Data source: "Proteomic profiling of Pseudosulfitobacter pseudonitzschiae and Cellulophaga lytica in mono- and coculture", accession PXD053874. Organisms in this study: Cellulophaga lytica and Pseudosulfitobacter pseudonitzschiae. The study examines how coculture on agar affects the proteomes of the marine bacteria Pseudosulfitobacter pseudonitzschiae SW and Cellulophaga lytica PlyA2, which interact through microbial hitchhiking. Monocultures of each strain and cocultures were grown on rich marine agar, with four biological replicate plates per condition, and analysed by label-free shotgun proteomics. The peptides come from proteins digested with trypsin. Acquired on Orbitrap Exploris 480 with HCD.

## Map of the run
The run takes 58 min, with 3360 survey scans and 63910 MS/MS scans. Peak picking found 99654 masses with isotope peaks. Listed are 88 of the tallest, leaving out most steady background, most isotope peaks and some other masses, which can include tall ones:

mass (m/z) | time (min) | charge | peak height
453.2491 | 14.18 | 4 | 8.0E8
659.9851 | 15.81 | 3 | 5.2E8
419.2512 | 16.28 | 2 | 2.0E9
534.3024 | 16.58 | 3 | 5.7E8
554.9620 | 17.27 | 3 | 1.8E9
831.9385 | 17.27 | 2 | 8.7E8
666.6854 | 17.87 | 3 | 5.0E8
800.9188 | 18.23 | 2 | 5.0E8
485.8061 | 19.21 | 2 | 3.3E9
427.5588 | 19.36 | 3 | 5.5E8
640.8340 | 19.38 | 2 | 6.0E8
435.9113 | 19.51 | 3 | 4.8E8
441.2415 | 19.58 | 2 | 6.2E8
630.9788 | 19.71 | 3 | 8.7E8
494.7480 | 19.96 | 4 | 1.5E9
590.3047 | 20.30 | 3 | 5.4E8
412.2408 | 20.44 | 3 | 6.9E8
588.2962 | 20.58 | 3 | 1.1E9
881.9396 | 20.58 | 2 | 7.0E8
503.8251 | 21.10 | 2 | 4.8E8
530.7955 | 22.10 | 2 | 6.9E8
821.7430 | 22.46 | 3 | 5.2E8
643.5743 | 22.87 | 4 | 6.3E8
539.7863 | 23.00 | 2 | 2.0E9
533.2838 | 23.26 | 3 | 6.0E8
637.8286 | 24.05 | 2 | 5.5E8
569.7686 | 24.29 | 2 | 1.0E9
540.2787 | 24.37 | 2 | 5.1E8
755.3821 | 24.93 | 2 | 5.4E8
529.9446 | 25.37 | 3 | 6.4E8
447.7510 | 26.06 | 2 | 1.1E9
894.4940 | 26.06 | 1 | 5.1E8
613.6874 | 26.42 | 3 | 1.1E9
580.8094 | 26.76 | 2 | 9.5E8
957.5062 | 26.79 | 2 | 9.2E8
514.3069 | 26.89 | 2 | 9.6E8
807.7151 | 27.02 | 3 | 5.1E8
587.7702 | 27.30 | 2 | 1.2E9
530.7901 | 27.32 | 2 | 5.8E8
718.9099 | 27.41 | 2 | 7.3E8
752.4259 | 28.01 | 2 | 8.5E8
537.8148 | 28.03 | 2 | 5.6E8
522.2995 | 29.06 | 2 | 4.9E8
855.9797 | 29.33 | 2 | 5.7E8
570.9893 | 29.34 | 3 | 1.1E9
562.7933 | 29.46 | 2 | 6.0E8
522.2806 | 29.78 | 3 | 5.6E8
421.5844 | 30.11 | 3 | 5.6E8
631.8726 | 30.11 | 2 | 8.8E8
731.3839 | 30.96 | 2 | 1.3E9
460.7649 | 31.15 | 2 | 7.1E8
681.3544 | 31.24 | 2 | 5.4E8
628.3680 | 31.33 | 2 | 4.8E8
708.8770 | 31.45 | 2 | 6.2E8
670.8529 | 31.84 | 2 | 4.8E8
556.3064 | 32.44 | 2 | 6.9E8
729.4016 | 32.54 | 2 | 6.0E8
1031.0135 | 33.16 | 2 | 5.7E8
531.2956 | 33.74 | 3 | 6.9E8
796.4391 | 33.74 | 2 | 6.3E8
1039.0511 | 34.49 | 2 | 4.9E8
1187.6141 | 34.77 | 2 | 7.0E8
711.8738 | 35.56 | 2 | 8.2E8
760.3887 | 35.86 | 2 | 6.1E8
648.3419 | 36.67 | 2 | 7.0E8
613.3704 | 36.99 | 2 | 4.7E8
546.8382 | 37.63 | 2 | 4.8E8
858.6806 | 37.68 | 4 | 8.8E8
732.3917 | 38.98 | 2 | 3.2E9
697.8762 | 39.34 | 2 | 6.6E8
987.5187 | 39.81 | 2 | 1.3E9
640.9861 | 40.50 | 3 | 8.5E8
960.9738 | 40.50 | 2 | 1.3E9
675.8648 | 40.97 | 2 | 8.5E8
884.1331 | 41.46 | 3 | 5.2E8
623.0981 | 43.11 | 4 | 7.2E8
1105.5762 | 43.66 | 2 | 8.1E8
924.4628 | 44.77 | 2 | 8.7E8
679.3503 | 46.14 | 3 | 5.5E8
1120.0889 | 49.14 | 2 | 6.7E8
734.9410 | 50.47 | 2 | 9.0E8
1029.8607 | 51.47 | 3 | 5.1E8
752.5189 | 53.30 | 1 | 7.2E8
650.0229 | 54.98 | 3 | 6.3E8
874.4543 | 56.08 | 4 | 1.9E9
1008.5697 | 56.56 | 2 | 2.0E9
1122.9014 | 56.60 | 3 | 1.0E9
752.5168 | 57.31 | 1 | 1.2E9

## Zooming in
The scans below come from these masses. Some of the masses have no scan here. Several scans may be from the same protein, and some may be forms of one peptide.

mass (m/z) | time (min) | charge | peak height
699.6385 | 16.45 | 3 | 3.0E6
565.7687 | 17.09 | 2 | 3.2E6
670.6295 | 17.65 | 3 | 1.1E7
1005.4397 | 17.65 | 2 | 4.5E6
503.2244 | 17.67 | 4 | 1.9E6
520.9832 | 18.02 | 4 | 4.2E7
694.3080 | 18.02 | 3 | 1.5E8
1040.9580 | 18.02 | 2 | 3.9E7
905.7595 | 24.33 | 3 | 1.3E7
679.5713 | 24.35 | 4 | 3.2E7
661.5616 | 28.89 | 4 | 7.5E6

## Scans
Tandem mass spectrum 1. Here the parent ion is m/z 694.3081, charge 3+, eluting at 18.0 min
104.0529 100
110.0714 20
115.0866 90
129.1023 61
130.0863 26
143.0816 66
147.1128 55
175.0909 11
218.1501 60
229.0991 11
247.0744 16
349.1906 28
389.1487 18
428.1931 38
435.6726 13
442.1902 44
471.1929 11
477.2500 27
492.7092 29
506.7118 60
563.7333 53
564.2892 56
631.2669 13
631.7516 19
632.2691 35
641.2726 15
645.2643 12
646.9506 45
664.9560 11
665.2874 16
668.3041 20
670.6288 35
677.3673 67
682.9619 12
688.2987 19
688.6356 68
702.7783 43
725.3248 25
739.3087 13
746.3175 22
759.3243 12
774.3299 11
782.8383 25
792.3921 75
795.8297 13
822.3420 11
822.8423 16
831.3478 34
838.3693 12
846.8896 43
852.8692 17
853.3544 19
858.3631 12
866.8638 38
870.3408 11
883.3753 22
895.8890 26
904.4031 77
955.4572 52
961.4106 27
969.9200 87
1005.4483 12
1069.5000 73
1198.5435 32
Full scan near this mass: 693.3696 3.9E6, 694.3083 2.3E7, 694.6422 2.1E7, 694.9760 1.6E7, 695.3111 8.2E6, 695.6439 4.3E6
What each peak is: 147.1128 (y1 +K), 218.1501 (y2 +A), 349.1906 (y3 +M), 477.2500 (y5 +GA), 677.3673 (y7 +LS), 792.3921 (y8 +D), 955.4572 (y9 +Y), 1069.5000 (y10 +N), 1198.5435 (y11 +E), 668.3041 (y12^2 +H), 725.3248 (y13^2 +N), 782.8383 (y14^2 +D), 846.8896 (y15^2 +K), 904.4031 (y16^2 +D), 969.9200 (y17^2 +M), 646.9506 (y17^3), 1005.4483 (y18^2 +A), 670.6288 (y18^3), 143.0816 (b2 +AA), 389.1487 (b4 +MD), 632.2691 (b6 +KD), 746.3175 (b7 +N), 883.3753 (b8 +H), 442.1902 (b8^2), 506.7118 (b9^2 +E), 563.7333 (b10^2 +N), 645.2643 (b11^2 +Y), 702.7783 (b12^2 +D), 759.3243 (b13^2 +L), 831.3478 (b15^2 +SG), 866.8638 (b16^2 +A), 129.1023 (y1-H2O), 130.0863 (y1-NH3), 774.3299 (y14-NH3^2), 838.3693 (y15-NH3^2), 895.8890 (y16-NH3^2), 961.4106 (y17-NH3^2), 822.3420 (b15-H2O^2), 115.0866 (a2), 688.2987 (precursor-H2O^3), 688.6356 (precursor-NH3^3), 247.0744 (int. MD), 104.0529 (imm M), 110.0714 (imm H), 822.8423 (b15-H2O^2 iso1)
Putative peptide: AAMDKDNHENYDLSGAMAK
Conf.: 0.99

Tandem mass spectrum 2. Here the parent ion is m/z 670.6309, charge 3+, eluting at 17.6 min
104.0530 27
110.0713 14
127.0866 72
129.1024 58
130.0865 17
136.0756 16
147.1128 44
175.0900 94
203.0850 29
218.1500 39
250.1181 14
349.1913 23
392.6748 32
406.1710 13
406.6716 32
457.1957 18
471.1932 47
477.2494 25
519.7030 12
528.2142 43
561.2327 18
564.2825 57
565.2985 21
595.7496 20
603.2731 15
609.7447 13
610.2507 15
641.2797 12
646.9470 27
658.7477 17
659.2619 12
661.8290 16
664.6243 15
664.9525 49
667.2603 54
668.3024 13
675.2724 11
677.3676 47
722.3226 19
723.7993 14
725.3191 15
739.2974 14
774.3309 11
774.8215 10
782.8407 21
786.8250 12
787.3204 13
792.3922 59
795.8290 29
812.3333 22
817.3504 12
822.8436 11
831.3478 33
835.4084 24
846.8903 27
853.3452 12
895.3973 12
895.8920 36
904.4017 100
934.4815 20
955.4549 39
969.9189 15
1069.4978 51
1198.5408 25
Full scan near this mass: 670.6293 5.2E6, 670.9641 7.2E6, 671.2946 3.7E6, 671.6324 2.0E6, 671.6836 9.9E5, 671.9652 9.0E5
Relative to scan 1, the neutral mass is about 71.03 Da lighter. The peaks in common include that scan's y11, y12^2, y13^2, y14^2, y15^2, y16^2, y17^2 and y17^3. Shifted by that mass, divided by the ion's charge: that scan's b6 to 561.2327 (b5 here), b7 to 675.2724 (b6 here), b8 to 812.3333 (b7 here), b8^2 to 406.6716 (b7^2 here), b9^2 to 471.1932 (b8^2 here).
What each peak is: 147.1128 (y1 +K), 218.1500 (y2 +A), 349.1913 (y3 +M), 477.2494 (y5 +GA), 564.2825 (y6 +S), 677.3676 (y7 +L), 792.3922 (y8 +D), 955.4549 (y9 +Y), 1069.4978 (y10 +N), 1198.5408 (y11 +E), 668.3024 (y12^2 +H), 725.3191 (y13^2 +N), 782.8407 (y14^2 +D), 846.8903 (y15^2 +K), 904.4017 (y16^2 +D), 603.2731 (y16^3), 969.9189 (y17^2 +M), 646.9470 (y17^3), 203.0850 (b2 +AM), 561.2327 (b5 +DKD), 675.2724 (b6 +N), 812.3333 (b7 +H), 406.6716 (b7^2), 471.1932 (b8^2 +E), 528.2142 (b9^2 +N), 609.7447 (b10^2 +Y), 667.2603 (b11^2 +D), 723.7993 (b12^2 +L), 795.8290 (b14^2 +SG), 831.3478 (b15^2 +A), 129.1024 (y1-H2O), 130.0865 (y1-NH3), 774.3309 (y14-NH3^2), 895.3973 (y16-H2O^2), 895.8920 (y16-NH3^2), 519.7030 (b9-NH3^2), 658.7477 (b11-NH3^2), 786.8250 (b14-H2O^2), 787.3204 (b14-NH3^2), 175.0900 (a2), 664.6243 (precursor-H2O^3), 664.9525 (precursor-NH3^3), 104.0530 (imm M), 110.0713 (imm H), 136.0756 (imm Y), 610.2507 (b10^2 iso1)
Putative peptide: AMDKDNHENYDLSGAMAK
Conf.: 0.99

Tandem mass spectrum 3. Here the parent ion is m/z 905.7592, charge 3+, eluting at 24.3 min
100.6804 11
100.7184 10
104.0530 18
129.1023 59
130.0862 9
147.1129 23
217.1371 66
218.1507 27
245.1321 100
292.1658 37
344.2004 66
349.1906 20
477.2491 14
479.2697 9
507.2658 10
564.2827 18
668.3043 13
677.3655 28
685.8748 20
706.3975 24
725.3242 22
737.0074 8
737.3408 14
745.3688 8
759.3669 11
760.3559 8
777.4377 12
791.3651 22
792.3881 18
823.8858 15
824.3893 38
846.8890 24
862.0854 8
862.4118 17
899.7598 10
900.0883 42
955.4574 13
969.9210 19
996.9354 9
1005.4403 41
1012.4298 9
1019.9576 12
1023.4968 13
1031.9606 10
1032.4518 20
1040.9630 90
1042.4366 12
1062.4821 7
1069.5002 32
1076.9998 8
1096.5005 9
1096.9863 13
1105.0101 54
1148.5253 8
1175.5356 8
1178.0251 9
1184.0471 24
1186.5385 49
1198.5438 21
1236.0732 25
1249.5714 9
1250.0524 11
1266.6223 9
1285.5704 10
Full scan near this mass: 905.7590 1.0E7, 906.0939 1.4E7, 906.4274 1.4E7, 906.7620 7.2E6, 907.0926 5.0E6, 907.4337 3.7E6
Relative to scan 1, this peptide measures about 634.35 Da heavier. Shared peaks include scan 1's y9, y10, y11, y12^2, y13^2, y15^2, y17^2 and y18^2. Moved by the same mass, divided by the ion's charge: that scan's b2 to 777.4377 (b7 here), b4 to 1023.4968 (b9 here), b6 to 1266.6223 (b11 here), b8^2 to 759.3669 (b13^2 here), b9^2 to 823.8858 (b14^2 here).
What each peak is: 147.1129 (y1 +K), 218.1507 (y2 +A), 349.1906 (y3 +M), 477.2491 (y5 +GA), 564.2827 (y6 +S), 677.3655 (y7 +L), 792.3881 (y8 +D), 955.4574 (y9 +Y), 1069.5002 (y10 +N), 1198.5438 (y11 +E), 668.3043 (y12^2 +H), 725.3242 (y13^2 +N), 846.8890 (y15^2 +KD), 969.9210 (y17^2 +MD), 1005.4403 (y18^2 +A), 1040.9630 (y19^2 +A), 1105.0101 (y20^2 +K), 1186.5385 (y21^2 +Y), 791.3651 (y21^3), 1236.0732 (y22^2 +V), 824.3893 (y22^3), 245.1321 (b2 +ML), 344.2004 (b3 +V), 507.2658 (b4 +Y), 706.3975 (b6 +KA), 777.4377 (b7 +A), 1023.4968 (b9 +MD), 1266.6223 (b11 +KD), 759.3669 (b13^2 +NH), 823.8858 (b14^2 +E), 1019.9576 (b17^2 +NYD), 1148.5253 (b20^2 +LSG), 1184.0471 (b21^2 +A), 1249.5714 (b22^2 +M), 129.1023 (y1-H2O), 130.0862 (y1-NH3), 996.9354 (y18-NH3^2), 1031.9606 (y19-H2O^2), 1032.4518 (y19-NH3^2), 1096.5005 (y20-NH3^2), 1178.0251 (y21-NH3^2), 1175.5356 (b21-NH3^2), 217.1371 (a2), 479.2697 (a4), 899.7598 (precursor-H2O^3), 900.0883 (precursor-NH3^3), 292.1658 (int. YK), 104.0530 (imm M)
Putative peptide: MLVYKAAMDKDNHENYDLSGAMAK
Conf.: 0.99

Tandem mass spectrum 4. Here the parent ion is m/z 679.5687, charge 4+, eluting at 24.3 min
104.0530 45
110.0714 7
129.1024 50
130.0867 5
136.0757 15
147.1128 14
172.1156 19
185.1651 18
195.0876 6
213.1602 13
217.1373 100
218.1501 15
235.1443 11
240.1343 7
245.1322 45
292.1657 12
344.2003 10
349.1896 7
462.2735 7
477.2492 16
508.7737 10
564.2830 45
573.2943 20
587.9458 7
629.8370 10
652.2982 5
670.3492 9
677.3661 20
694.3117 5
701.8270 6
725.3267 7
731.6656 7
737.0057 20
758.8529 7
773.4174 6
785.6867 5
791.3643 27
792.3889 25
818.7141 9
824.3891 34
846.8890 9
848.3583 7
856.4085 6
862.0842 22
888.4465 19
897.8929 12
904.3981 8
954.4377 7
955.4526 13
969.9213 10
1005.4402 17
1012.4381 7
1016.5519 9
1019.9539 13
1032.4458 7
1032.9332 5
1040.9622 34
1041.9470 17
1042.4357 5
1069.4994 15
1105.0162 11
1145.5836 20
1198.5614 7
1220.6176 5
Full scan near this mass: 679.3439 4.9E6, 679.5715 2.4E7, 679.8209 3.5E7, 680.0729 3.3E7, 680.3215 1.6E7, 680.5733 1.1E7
The same neutral mass as scan 3, in a different charge state and at about the same time. Recurring here: that scan's y13^2, y15^2, y17^2, y18^2, y19^2, y20^2, y21^3 and y22^3.
What each peak is: 147.1128 (y1 +K), 218.1501 (y2 +A), 349.1896 (y3 +M), 477.2492 (y5 +GA), 564.2830 (y6 +S), 677.3661 (y7 +L), 792.3889 (y8 +D), 955.4526 (y9 +Y), 1069.4994 (y10 +N), 725.3267 (y13^2 +NHE), 846.8890 (y15^2 +KD), 904.3981 (y16^2 +D), 969.9213 (y17^2 +M), 1005.4402 (y18^2 +A), 1040.9622 (y19^2 +A), 694.3117 (y19^3), 1105.0162 (y20^2 +K), 737.0057 (y20^3), 791.3643 (y21^3 +Y), 824.3891 (y22^3 +V), 862.0842 (y23^3 +L), 245.1322 (b2 +ML), 344.2003 (b3 +V), 1019.9539 (b17^2), 129.1024 (y1-H2O), 130.0867 (y1-NH3), 1032.4458 (y19-NH3^2), 217.1373 (a2), 185.1651 (int. LV-CO), 213.1602 (int. LV), 292.1657 (int. YK), 462.2735 (int. VYKA), 104.0530 (imm M), 110.0714 (imm H), 136.0757 (imm Y)
Putative peptide: MLVYKAAMDKDNHENYDLSGAMAK
Conf.: 0.99

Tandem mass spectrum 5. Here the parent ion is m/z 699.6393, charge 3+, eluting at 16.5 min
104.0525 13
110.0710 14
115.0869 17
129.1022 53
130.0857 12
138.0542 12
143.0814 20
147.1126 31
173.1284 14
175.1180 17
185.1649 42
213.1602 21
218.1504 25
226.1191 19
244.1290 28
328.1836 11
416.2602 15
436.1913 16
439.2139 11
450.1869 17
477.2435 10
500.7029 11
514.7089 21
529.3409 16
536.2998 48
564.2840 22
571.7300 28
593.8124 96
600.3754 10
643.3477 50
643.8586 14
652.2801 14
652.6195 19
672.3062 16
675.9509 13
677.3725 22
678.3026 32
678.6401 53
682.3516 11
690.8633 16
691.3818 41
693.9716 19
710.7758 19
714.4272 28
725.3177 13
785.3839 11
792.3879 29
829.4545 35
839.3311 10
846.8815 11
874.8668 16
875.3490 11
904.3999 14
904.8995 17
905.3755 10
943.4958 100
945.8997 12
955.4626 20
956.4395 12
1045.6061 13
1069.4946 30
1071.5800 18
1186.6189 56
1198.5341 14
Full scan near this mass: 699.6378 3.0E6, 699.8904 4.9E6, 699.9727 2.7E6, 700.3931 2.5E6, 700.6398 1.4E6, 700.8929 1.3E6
Compared with scan 1, the neutral mass is about 15.99 Da heavier. Recurring here: that scan's y7, y8, y9, y10, y11, y13^2, y15^2 and y16^2. Shifted by that mass, divided by the ion's charge: scan 1's b8^2 to 450.1869, b9^2 to 514.7089, b10^2 to 571.7300, b12^2 to 710.7758, b15^2 to 839.3311.
What each peak is: 147.1126 (y1 +K), 218.1504 (y2 +A), 477.2435 (y5 +GAM), 564.2840 (y6 +S), 677.3725 (y7 +L), 792.3879 (y8 +D), 955.4626 (y9 +Y), 1069.4946 (y10 +N), 1198.5341 (y11 +E), 725.3177 (y13^2 +NH), 846.8815 (y15^2 +KD), 904.3999 (y16^2 +D), 652.2801 (y17^3 +M(ox)), 143.0814 (b2 +AA), 450.1869 (b8^2), 514.7089 (b9^2 +E), 571.7300 (b10^2 +N), 710.7758 (b12^2 +YD), 839.3311 (b15^2 +LSG), 874.8668 (b16^2 +A), 129.1022 (y1-H2O), 130.0857 (y1-NH3), 226.1191 (b3-CH4SO), 115.0869 (a2), 678.3026 (precursor-CH4SO^3), 693.9716 (precursor-NH3^3), 104.0525 (imm M), 110.0710 (imm H), 652.6195 (y17^3 iso1), 678.6401 (precursor-CH4SO^3 iso1), 904.8995 (y16^2 iso1)
Putative peptide: AAM(ox)DKDNHENYDLSGAMAK
Conf.: 0.99
Further peaks fit a co-eluting peptide: IVDKNDNAIQLR (2+), giving 175.1180 (y1), 213.1602 (b2), 328.1836 (b3), 416.2602 (y3), 714.4272 (y6), 829.4545 (y7), 943.4958 (y8), 1186.6189 (y10)

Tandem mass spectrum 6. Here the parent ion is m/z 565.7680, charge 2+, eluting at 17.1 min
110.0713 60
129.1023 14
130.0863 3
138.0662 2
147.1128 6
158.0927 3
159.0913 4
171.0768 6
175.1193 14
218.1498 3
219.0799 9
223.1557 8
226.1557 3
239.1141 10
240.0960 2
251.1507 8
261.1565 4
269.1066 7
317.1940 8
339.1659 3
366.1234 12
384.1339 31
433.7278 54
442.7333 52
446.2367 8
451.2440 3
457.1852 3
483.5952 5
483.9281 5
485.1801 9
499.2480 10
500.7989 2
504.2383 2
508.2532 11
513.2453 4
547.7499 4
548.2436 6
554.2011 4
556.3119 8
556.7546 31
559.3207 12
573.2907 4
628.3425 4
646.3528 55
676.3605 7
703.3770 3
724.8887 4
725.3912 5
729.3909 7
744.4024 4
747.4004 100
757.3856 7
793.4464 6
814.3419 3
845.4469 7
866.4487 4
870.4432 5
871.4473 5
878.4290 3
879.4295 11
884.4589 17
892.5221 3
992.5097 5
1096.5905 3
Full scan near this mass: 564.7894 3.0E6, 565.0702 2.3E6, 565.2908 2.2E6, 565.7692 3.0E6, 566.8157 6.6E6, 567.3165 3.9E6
What each peak is: 175.1193 (y1 +R), 317.1940 (y3 +AA), 446.2367 (y4 +E), 559.3207 (y5 +I), 646.3528 (y6 +S), 747.4004 (y7 +T), 884.4589 (y8 +H), 442.7333 (y8^2), 508.2532 (y9^2 +M), 384.1339 (b3 +DMH), 485.1801 (b4 +T), 814.3419 (b7 +SIE), 158.0927 (y1-NH3), 628.3425 (y6-H2O), 729.3909 (y7-H2O), 866.4487 (y8-H2O), 433.7278 (y8-H2O^2), 499.2480 (y9-H2O^2), 366.1234 (b3-H2O), 554.2011 (b5-H2O), 219.0799 (a2), 457.1852 (a4), 239.1141 (int. HT), 269.1066 (int. MH), 110.0713 (imm H)
Putative peptide: DMHTSIEAAR
Conf.: 0.99

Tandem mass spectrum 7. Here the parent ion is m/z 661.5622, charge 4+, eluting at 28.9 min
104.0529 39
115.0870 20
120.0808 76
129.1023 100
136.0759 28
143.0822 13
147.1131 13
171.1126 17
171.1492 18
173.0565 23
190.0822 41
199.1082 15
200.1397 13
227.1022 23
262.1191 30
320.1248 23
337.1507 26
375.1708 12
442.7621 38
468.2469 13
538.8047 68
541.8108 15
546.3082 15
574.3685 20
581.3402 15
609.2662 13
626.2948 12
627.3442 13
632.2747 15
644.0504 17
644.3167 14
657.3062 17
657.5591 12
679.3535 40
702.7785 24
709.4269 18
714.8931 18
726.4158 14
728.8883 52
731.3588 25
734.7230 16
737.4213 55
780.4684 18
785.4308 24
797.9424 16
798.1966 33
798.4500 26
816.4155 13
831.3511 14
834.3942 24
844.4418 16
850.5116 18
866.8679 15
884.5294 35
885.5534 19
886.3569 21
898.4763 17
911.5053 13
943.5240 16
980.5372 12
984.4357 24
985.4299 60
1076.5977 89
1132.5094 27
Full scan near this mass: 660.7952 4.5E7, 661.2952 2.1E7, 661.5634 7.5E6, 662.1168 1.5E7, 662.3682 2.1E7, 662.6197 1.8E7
Compared with scan 1, the neutral mass is about 562.32 Da heavier. Recurring here: scan 1's b2, b6, b12^2, b15^2, b16^2 and y1. Moved by the same mass, divided by the ion's charge: that scan's y2 to 780.4684 (y7 here), y3 to 911.5053 (y8 here), y17^3 to 834.3942 (y22^3 here).
What each peak is: 147.1131 (y1 +K), 468.2469 (y4 +YAS), 709.4269 (y6 +KL), 780.4684 (y7 +A), 911.5053 (y8 +M), 816.4155 (y15^2), 834.3942 (y22^3), 143.0822 (b2 +AA), 632.2747 (b6), 702.7785 (b12^2), 831.3511 (b15^2 +LSG), 866.8679 (b16^2 +A), 129.1023 (y1-H2O), 115.0870 (a2), 657.3062 (precursor-NH3^4), 104.0529 (imm M), 136.0759 (imm Y), 657.5591 (precursor-NH3^4 iso1)
Putative peptide: AAMDKDNHENYDLSGAMAKLYASK
Conf.: 0.90

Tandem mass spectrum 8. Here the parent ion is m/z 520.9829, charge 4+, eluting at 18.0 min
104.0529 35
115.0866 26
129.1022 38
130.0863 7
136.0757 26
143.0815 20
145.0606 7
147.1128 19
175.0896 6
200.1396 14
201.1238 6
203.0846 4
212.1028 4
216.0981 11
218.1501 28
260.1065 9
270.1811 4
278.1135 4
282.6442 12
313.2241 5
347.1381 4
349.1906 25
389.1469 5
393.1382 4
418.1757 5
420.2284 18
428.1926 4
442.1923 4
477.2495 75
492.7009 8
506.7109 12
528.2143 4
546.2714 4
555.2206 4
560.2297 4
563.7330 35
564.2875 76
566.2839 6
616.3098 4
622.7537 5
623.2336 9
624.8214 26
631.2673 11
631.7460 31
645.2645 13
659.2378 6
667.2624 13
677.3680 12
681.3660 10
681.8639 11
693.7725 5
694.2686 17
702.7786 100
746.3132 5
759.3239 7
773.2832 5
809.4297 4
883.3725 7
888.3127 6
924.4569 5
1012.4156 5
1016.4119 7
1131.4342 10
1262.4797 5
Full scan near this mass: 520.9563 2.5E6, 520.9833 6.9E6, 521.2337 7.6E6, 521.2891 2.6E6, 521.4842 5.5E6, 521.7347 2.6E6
The same neutral mass as scan 1, in a different charge state and at about the same time. The peaks in common include that scan's b11^2, b12^2, b13^2, y1, y2, y3, y5 and y7.
What each peak is: 147.1128 (y1 +K), 218.1501 (y2 +A), 349.1906 (y3 +M), 420.2284 (y4 +A), 477.2495 (y5 +G), 282.6442 (y6^2 +S), 677.3680 (y7 +L), 143.0815 (b2 +AA), 389.1469 (b4 +MD), 746.3132 (b7 +KDN), 883.3725 (b8 +H), 442.1923 (b8^2), 1012.4156 (b9 +E), 506.7109 (b9^2), 563.7330 (b10^2 +N), 645.2645 (b11^2 +Y), 702.7786 (b12^2 +D), 759.3239 (b13^2 +L), 129.1022 (y1-H2O), 130.0863 (y1-NH3), 200.1396 (y2-H2O), 201.1238 (y2-NH3), 546.2714 (y6-H2O), 555.2206 (b10-NH3^2), 693.7725 (b12-H2O^2), 694.2686 (b12-NH3^2), 115.0866 (a2), 145.0606 (int. SG), 175.0896 (int. AM-CO), 203.0846 (int. AM), 216.0981 (int. SGA), 260.1065 (int. GAM), 278.1135 (int. NY), 347.1381 (int. SGAM), 393.1382 (int. NYD), 104.0529 (imm M), 136.0757 (imm Y)
Putative peptide: AAMDKDNHENYDLSGAMAK
Conf.: 0.99

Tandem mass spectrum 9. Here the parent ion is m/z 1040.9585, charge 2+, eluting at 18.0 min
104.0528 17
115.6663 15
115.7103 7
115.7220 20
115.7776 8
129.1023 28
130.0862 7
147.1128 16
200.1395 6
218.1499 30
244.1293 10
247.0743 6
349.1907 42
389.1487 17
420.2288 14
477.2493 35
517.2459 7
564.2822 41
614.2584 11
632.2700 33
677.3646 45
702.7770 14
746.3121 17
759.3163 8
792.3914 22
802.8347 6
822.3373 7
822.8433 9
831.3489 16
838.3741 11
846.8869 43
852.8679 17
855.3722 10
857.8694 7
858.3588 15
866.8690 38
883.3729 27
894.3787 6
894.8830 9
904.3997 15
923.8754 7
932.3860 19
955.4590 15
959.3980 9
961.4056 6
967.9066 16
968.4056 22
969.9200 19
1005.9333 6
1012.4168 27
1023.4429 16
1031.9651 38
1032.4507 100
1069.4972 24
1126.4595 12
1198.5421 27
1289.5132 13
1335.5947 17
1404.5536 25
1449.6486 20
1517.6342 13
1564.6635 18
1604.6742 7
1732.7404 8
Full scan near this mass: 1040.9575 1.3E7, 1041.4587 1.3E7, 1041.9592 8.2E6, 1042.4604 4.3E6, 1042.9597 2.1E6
Same neutral mass as scan 1, in a different charge state and at about the same time. Shared peaks include that scan's y7, y8, y9, y10, y11, y15^2, y16^2 and y17^2.
What each peak is: 147.1128 (y1 +K), 218.1499 (y2 +A), 349.1907 (y3 +M), 420.2288 (y4 +A), 477.2493 (y5 +G), 564.2822 (y6 +S), 677.3646 (y7 +L), 792.3914 (y8 +D), 955.4590 (y9 +Y), 1069.4972 (y10 +N), 1198.5421 (y11 +E), 1335.5947 (y12 +H), 1449.6486 (y13 +N), 1564.6635 (y14 +D), 846.8869 (y15^2 +K), 904.3997 (y16^2 +D), 969.9200 (y17^2 +M), 389.1487 (b4), 517.2459 (b5 +K), 632.2700 (b6 +D), 746.3121 (b7 +N), 883.3729 (b8 +H), 1012.4168 (b9 +E), 1126.4595 (b10 +N), 1289.5132 (b11 +Y), 1404.5536 (b12 +D), 702.7770 (b12^2), 1517.6342 (b13 +L), 759.3163 (b13^2), 1604.6742 (b14 +S), 802.8347 (b14^2), 831.3489 (b15^2 +G), 1732.7404 (b16 +A), 866.8690 (b16^2), 932.3860 (b17^2 +M), 967.9066 (b18^2 +A), 129.1023 (y1-H2O), 130.0862 (y1-NH3), 200.1395 (y2-H2O), 838.3741 (y15-NH3^2), 961.4056 (y17-NH3^2), 614.2584 (b6-H2O), 822.3373 (b15-H2O^2), 822.8433 (b15-NH3^2), 857.8694 (b16-H2O^2), 858.3588 (b16-NH3^2), 923.8754 (b17-NH3^2), 959.3980 (b18-NH3^2), 855.3722 (a8), 1032.4507 (precursor-NH3^2), 244.1293 (int. DK), 247.0743 (int. MD), 104.0528 (imm M), 968.4056 (b18^2 iso1)
Putative peptide: AAMDKDNHENYDLSGAMAK
Conf.: 0.99

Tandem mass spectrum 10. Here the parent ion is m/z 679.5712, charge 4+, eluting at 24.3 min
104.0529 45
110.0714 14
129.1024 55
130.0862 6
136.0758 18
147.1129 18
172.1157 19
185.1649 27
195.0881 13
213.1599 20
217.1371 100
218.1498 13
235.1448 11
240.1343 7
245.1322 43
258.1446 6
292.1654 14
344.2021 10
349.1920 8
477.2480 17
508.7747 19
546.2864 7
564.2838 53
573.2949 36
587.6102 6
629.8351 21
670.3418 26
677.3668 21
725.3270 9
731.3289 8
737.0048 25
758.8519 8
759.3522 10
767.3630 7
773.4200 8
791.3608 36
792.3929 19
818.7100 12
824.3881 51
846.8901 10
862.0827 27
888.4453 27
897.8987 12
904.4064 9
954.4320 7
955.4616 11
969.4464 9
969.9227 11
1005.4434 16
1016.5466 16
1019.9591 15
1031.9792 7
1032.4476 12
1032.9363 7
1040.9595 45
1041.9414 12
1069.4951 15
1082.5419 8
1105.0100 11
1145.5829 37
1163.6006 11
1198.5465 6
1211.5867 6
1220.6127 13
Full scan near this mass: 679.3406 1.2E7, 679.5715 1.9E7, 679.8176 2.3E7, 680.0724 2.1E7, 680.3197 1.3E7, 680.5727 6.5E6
Same neutral mass as scan 3, at another charge and at about the same time. Recurring here: scan 3's y13^2, y15^2, y17^2, y18^2, y19^2, y20^2, y21^3 and y22^3.
What each peak is: 147.1129 (y1 +K), 218.1498 (y2 +A), 349.1920 (y3 +M), 477.2480 (y5 +GA), 564.2838 (y6 +S), 677.3668 (y7 +L), 792.3929 (y8 +D), 955.4616 (y9 +Y), 1069.4951 (y10 +N), 1198.5465 (y11 +E), 725.3270 (y13^2 +NH), 846.8901 (y15^2 +KD), 904.4064 (y16^2 +D), 969.9227 (y17^2 +M), 1005.4434 (y18^2 +A), 1040.9595 (y19^2 +A), 1105.0100 (y20^2 +K), 737.0048 (y20^3), 791.3608 (y21^3 +Y), 824.3881 (y22^3 +V), 862.0827 (y23^3 +L), 245.1322 (b2 +ML), 344.2021 (b3 +V), 587.6102 (b15^3), 1019.9591 (b17^2 +YD), 129.1024 (y1-H2O), 130.0862 (y1-NH3), 1032.4476 (y19-NH3^2), 217.1371 (a2), 185.1649 (int. LV-CO), 213.1599 (int. LV), 240.1343 (int. LSG-H2O), 258.1446 (int. LSG), 292.1654 (int. YK), 104.0529 (imm M), 110.0714 (imm H), 136.0758 (imm Y)
Putative peptide: MLVYKAAMDKDNHENYDLSGAMAK
Conf.: 0.99

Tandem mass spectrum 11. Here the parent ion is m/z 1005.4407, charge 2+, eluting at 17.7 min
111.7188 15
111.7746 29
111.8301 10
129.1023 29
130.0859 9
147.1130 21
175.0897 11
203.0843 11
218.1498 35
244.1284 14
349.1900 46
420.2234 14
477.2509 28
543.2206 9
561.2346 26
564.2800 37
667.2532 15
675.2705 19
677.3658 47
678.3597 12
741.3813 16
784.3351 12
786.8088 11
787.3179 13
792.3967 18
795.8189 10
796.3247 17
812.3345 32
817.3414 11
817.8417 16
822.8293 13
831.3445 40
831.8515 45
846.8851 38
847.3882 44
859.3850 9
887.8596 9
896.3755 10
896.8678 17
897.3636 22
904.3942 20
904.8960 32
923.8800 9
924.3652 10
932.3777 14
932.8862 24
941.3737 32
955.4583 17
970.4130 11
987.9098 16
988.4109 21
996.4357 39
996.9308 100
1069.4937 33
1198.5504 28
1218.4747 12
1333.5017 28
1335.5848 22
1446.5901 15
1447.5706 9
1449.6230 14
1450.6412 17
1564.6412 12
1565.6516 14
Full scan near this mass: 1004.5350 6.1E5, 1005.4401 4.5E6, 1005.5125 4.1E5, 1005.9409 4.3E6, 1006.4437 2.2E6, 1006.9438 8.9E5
Same neutral mass as scan 2, at another charge and at about the same time. The peaks in common include scan 2's y6, y7, y8, y9, y10, y11, y15^2 and y16^2.
What each peak is: 147.1130 (y1 +K), 218.1498 (y2 +A), 349.1900 (y3 +M), 420.2234 (y4 +A), 477.2509 (y5 +G), 564.2800 (y6 +S), 677.3658 (y7 +L), 792.3967 (y8 +D), 955.4583 (y9 +Y), 1069.4937 (y10 +N), 1198.5504 (y11 +E), 1335.5848 (y12 +H), 1449.6230 (y13 +N), 1564.6412 (y14 +D), 846.8851 (y15^2 +K), 904.3942 (y16^2 +D), 203.0843 (b2 +AM), 561.2346 (b5 +DKD), 675.2705 (b6 +N), 812.3345 (b7 +H), 941.3737 (b8 +E), 1218.4747 (b10 +NY), 1333.5017 (b11 +D), 667.2532 (b11^2), 1446.5901 (b12 +L), 795.8189 (b14^2 +SG), 831.3445 (b15^2 +A), 896.8678 (b16^2 +M), 932.3777 (b17^2 +A), 129.1023 (y1-H2O), 130.0859 (y1-NH3), 543.2206 (b5-H2O), 924.3652 (b8-NH3), 786.8088 (b14-H2O^2), 787.3179 (b14-NH3^2), 822.8293 (b15-NH3^2), 887.8596 (b16-H2O^2), 923.8800 (b17-NH3^2), 175.0897 (a2), 784.3351 (a7), 996.4357 (precursor-H2O^2), 996.9308 (precursor-NH3^2), 244.1284 (int. DK), 796.3247 (b14^2 iso1), 831.8515 (b15^2 iso1), 847.3882 (y15^2 iso1), 897.3636 (b16^2 iso1), 904.8960 (y16^2 iso1), 932.8862 (b17^2 iso1), 1565.6516 (y14 iso1)
Putative peptide: AMDKDNHENYDLSGAMAK
Conf.: 0.99

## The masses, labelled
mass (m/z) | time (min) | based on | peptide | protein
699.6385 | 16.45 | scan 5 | AAM(ox)DKDNHENYDLSGAMAK | Cyclohex-1-ene-1-carbonyl-CoA dehydrogenase (F0RDU7)
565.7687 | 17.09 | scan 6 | DMHTSIEAAR | Cyclohex-1-ene-1-carbonyl-CoA dehydrogenase (F0RDU7)
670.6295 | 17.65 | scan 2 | AMDKDNHENYDLSGAMAK | Cyclohex-1-ene-1-carbonyl-CoA dehydrogenase (F0RDU7)
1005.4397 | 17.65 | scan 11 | AMDKDNHENYDLSGAMAK | Cyclohex-1-ene-1-carbonyl-CoA dehydrogenase (F0RDU7)
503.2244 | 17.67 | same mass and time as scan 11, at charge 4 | AMDKDNHENYDLSGAMAK | Cyclohex-1-ene-1-carbonyl-CoA dehydrogenase (F0RDU7)
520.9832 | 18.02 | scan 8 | AAMDKDNHENYDLSGAMAK | Cyclohex-1-ene-1-carbonyl-CoA dehydrogenase (F0RDU7)
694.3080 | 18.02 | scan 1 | AAMDKDNHENYDLSGAMAK | Cyclohex-1-ene-1-carbonyl-CoA dehydrogenase (F0RDU7)
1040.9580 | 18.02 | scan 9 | AAMDKDNHENYDLSGAMAK | Cyclohex-1-ene-1-carbonyl-CoA dehydrogenase (F0RDU7)
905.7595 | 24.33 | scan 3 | MLVYKAAMDKDNHENYDLSGAMAK | Cyclohex-1-ene-1-carbonyl-CoA dehydrogenase (F0RDU7)
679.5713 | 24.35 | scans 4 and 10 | MLVYKAAMDKDNHENYDLSGAMAK | Cyclohex-1-ene-1-carbonyl-CoA dehydrogenase (F0RDU7)
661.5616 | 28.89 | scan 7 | AAMDKDNHENYDLSGAMAKLYASK | Cyclohex-1-ene-1-carbonyl-CoA dehydrogenase (F0RDU7)

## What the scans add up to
- Scans 1, 2, 3, 4, 5, 6, 7, 8, 9, 10 and 11: 5 peptides of Cyclohex-1-ene-1-carbonyl-CoA dehydrogenase (Celly_2036, F0RDU7). These scans cover residues 287-325 of its 380 residues.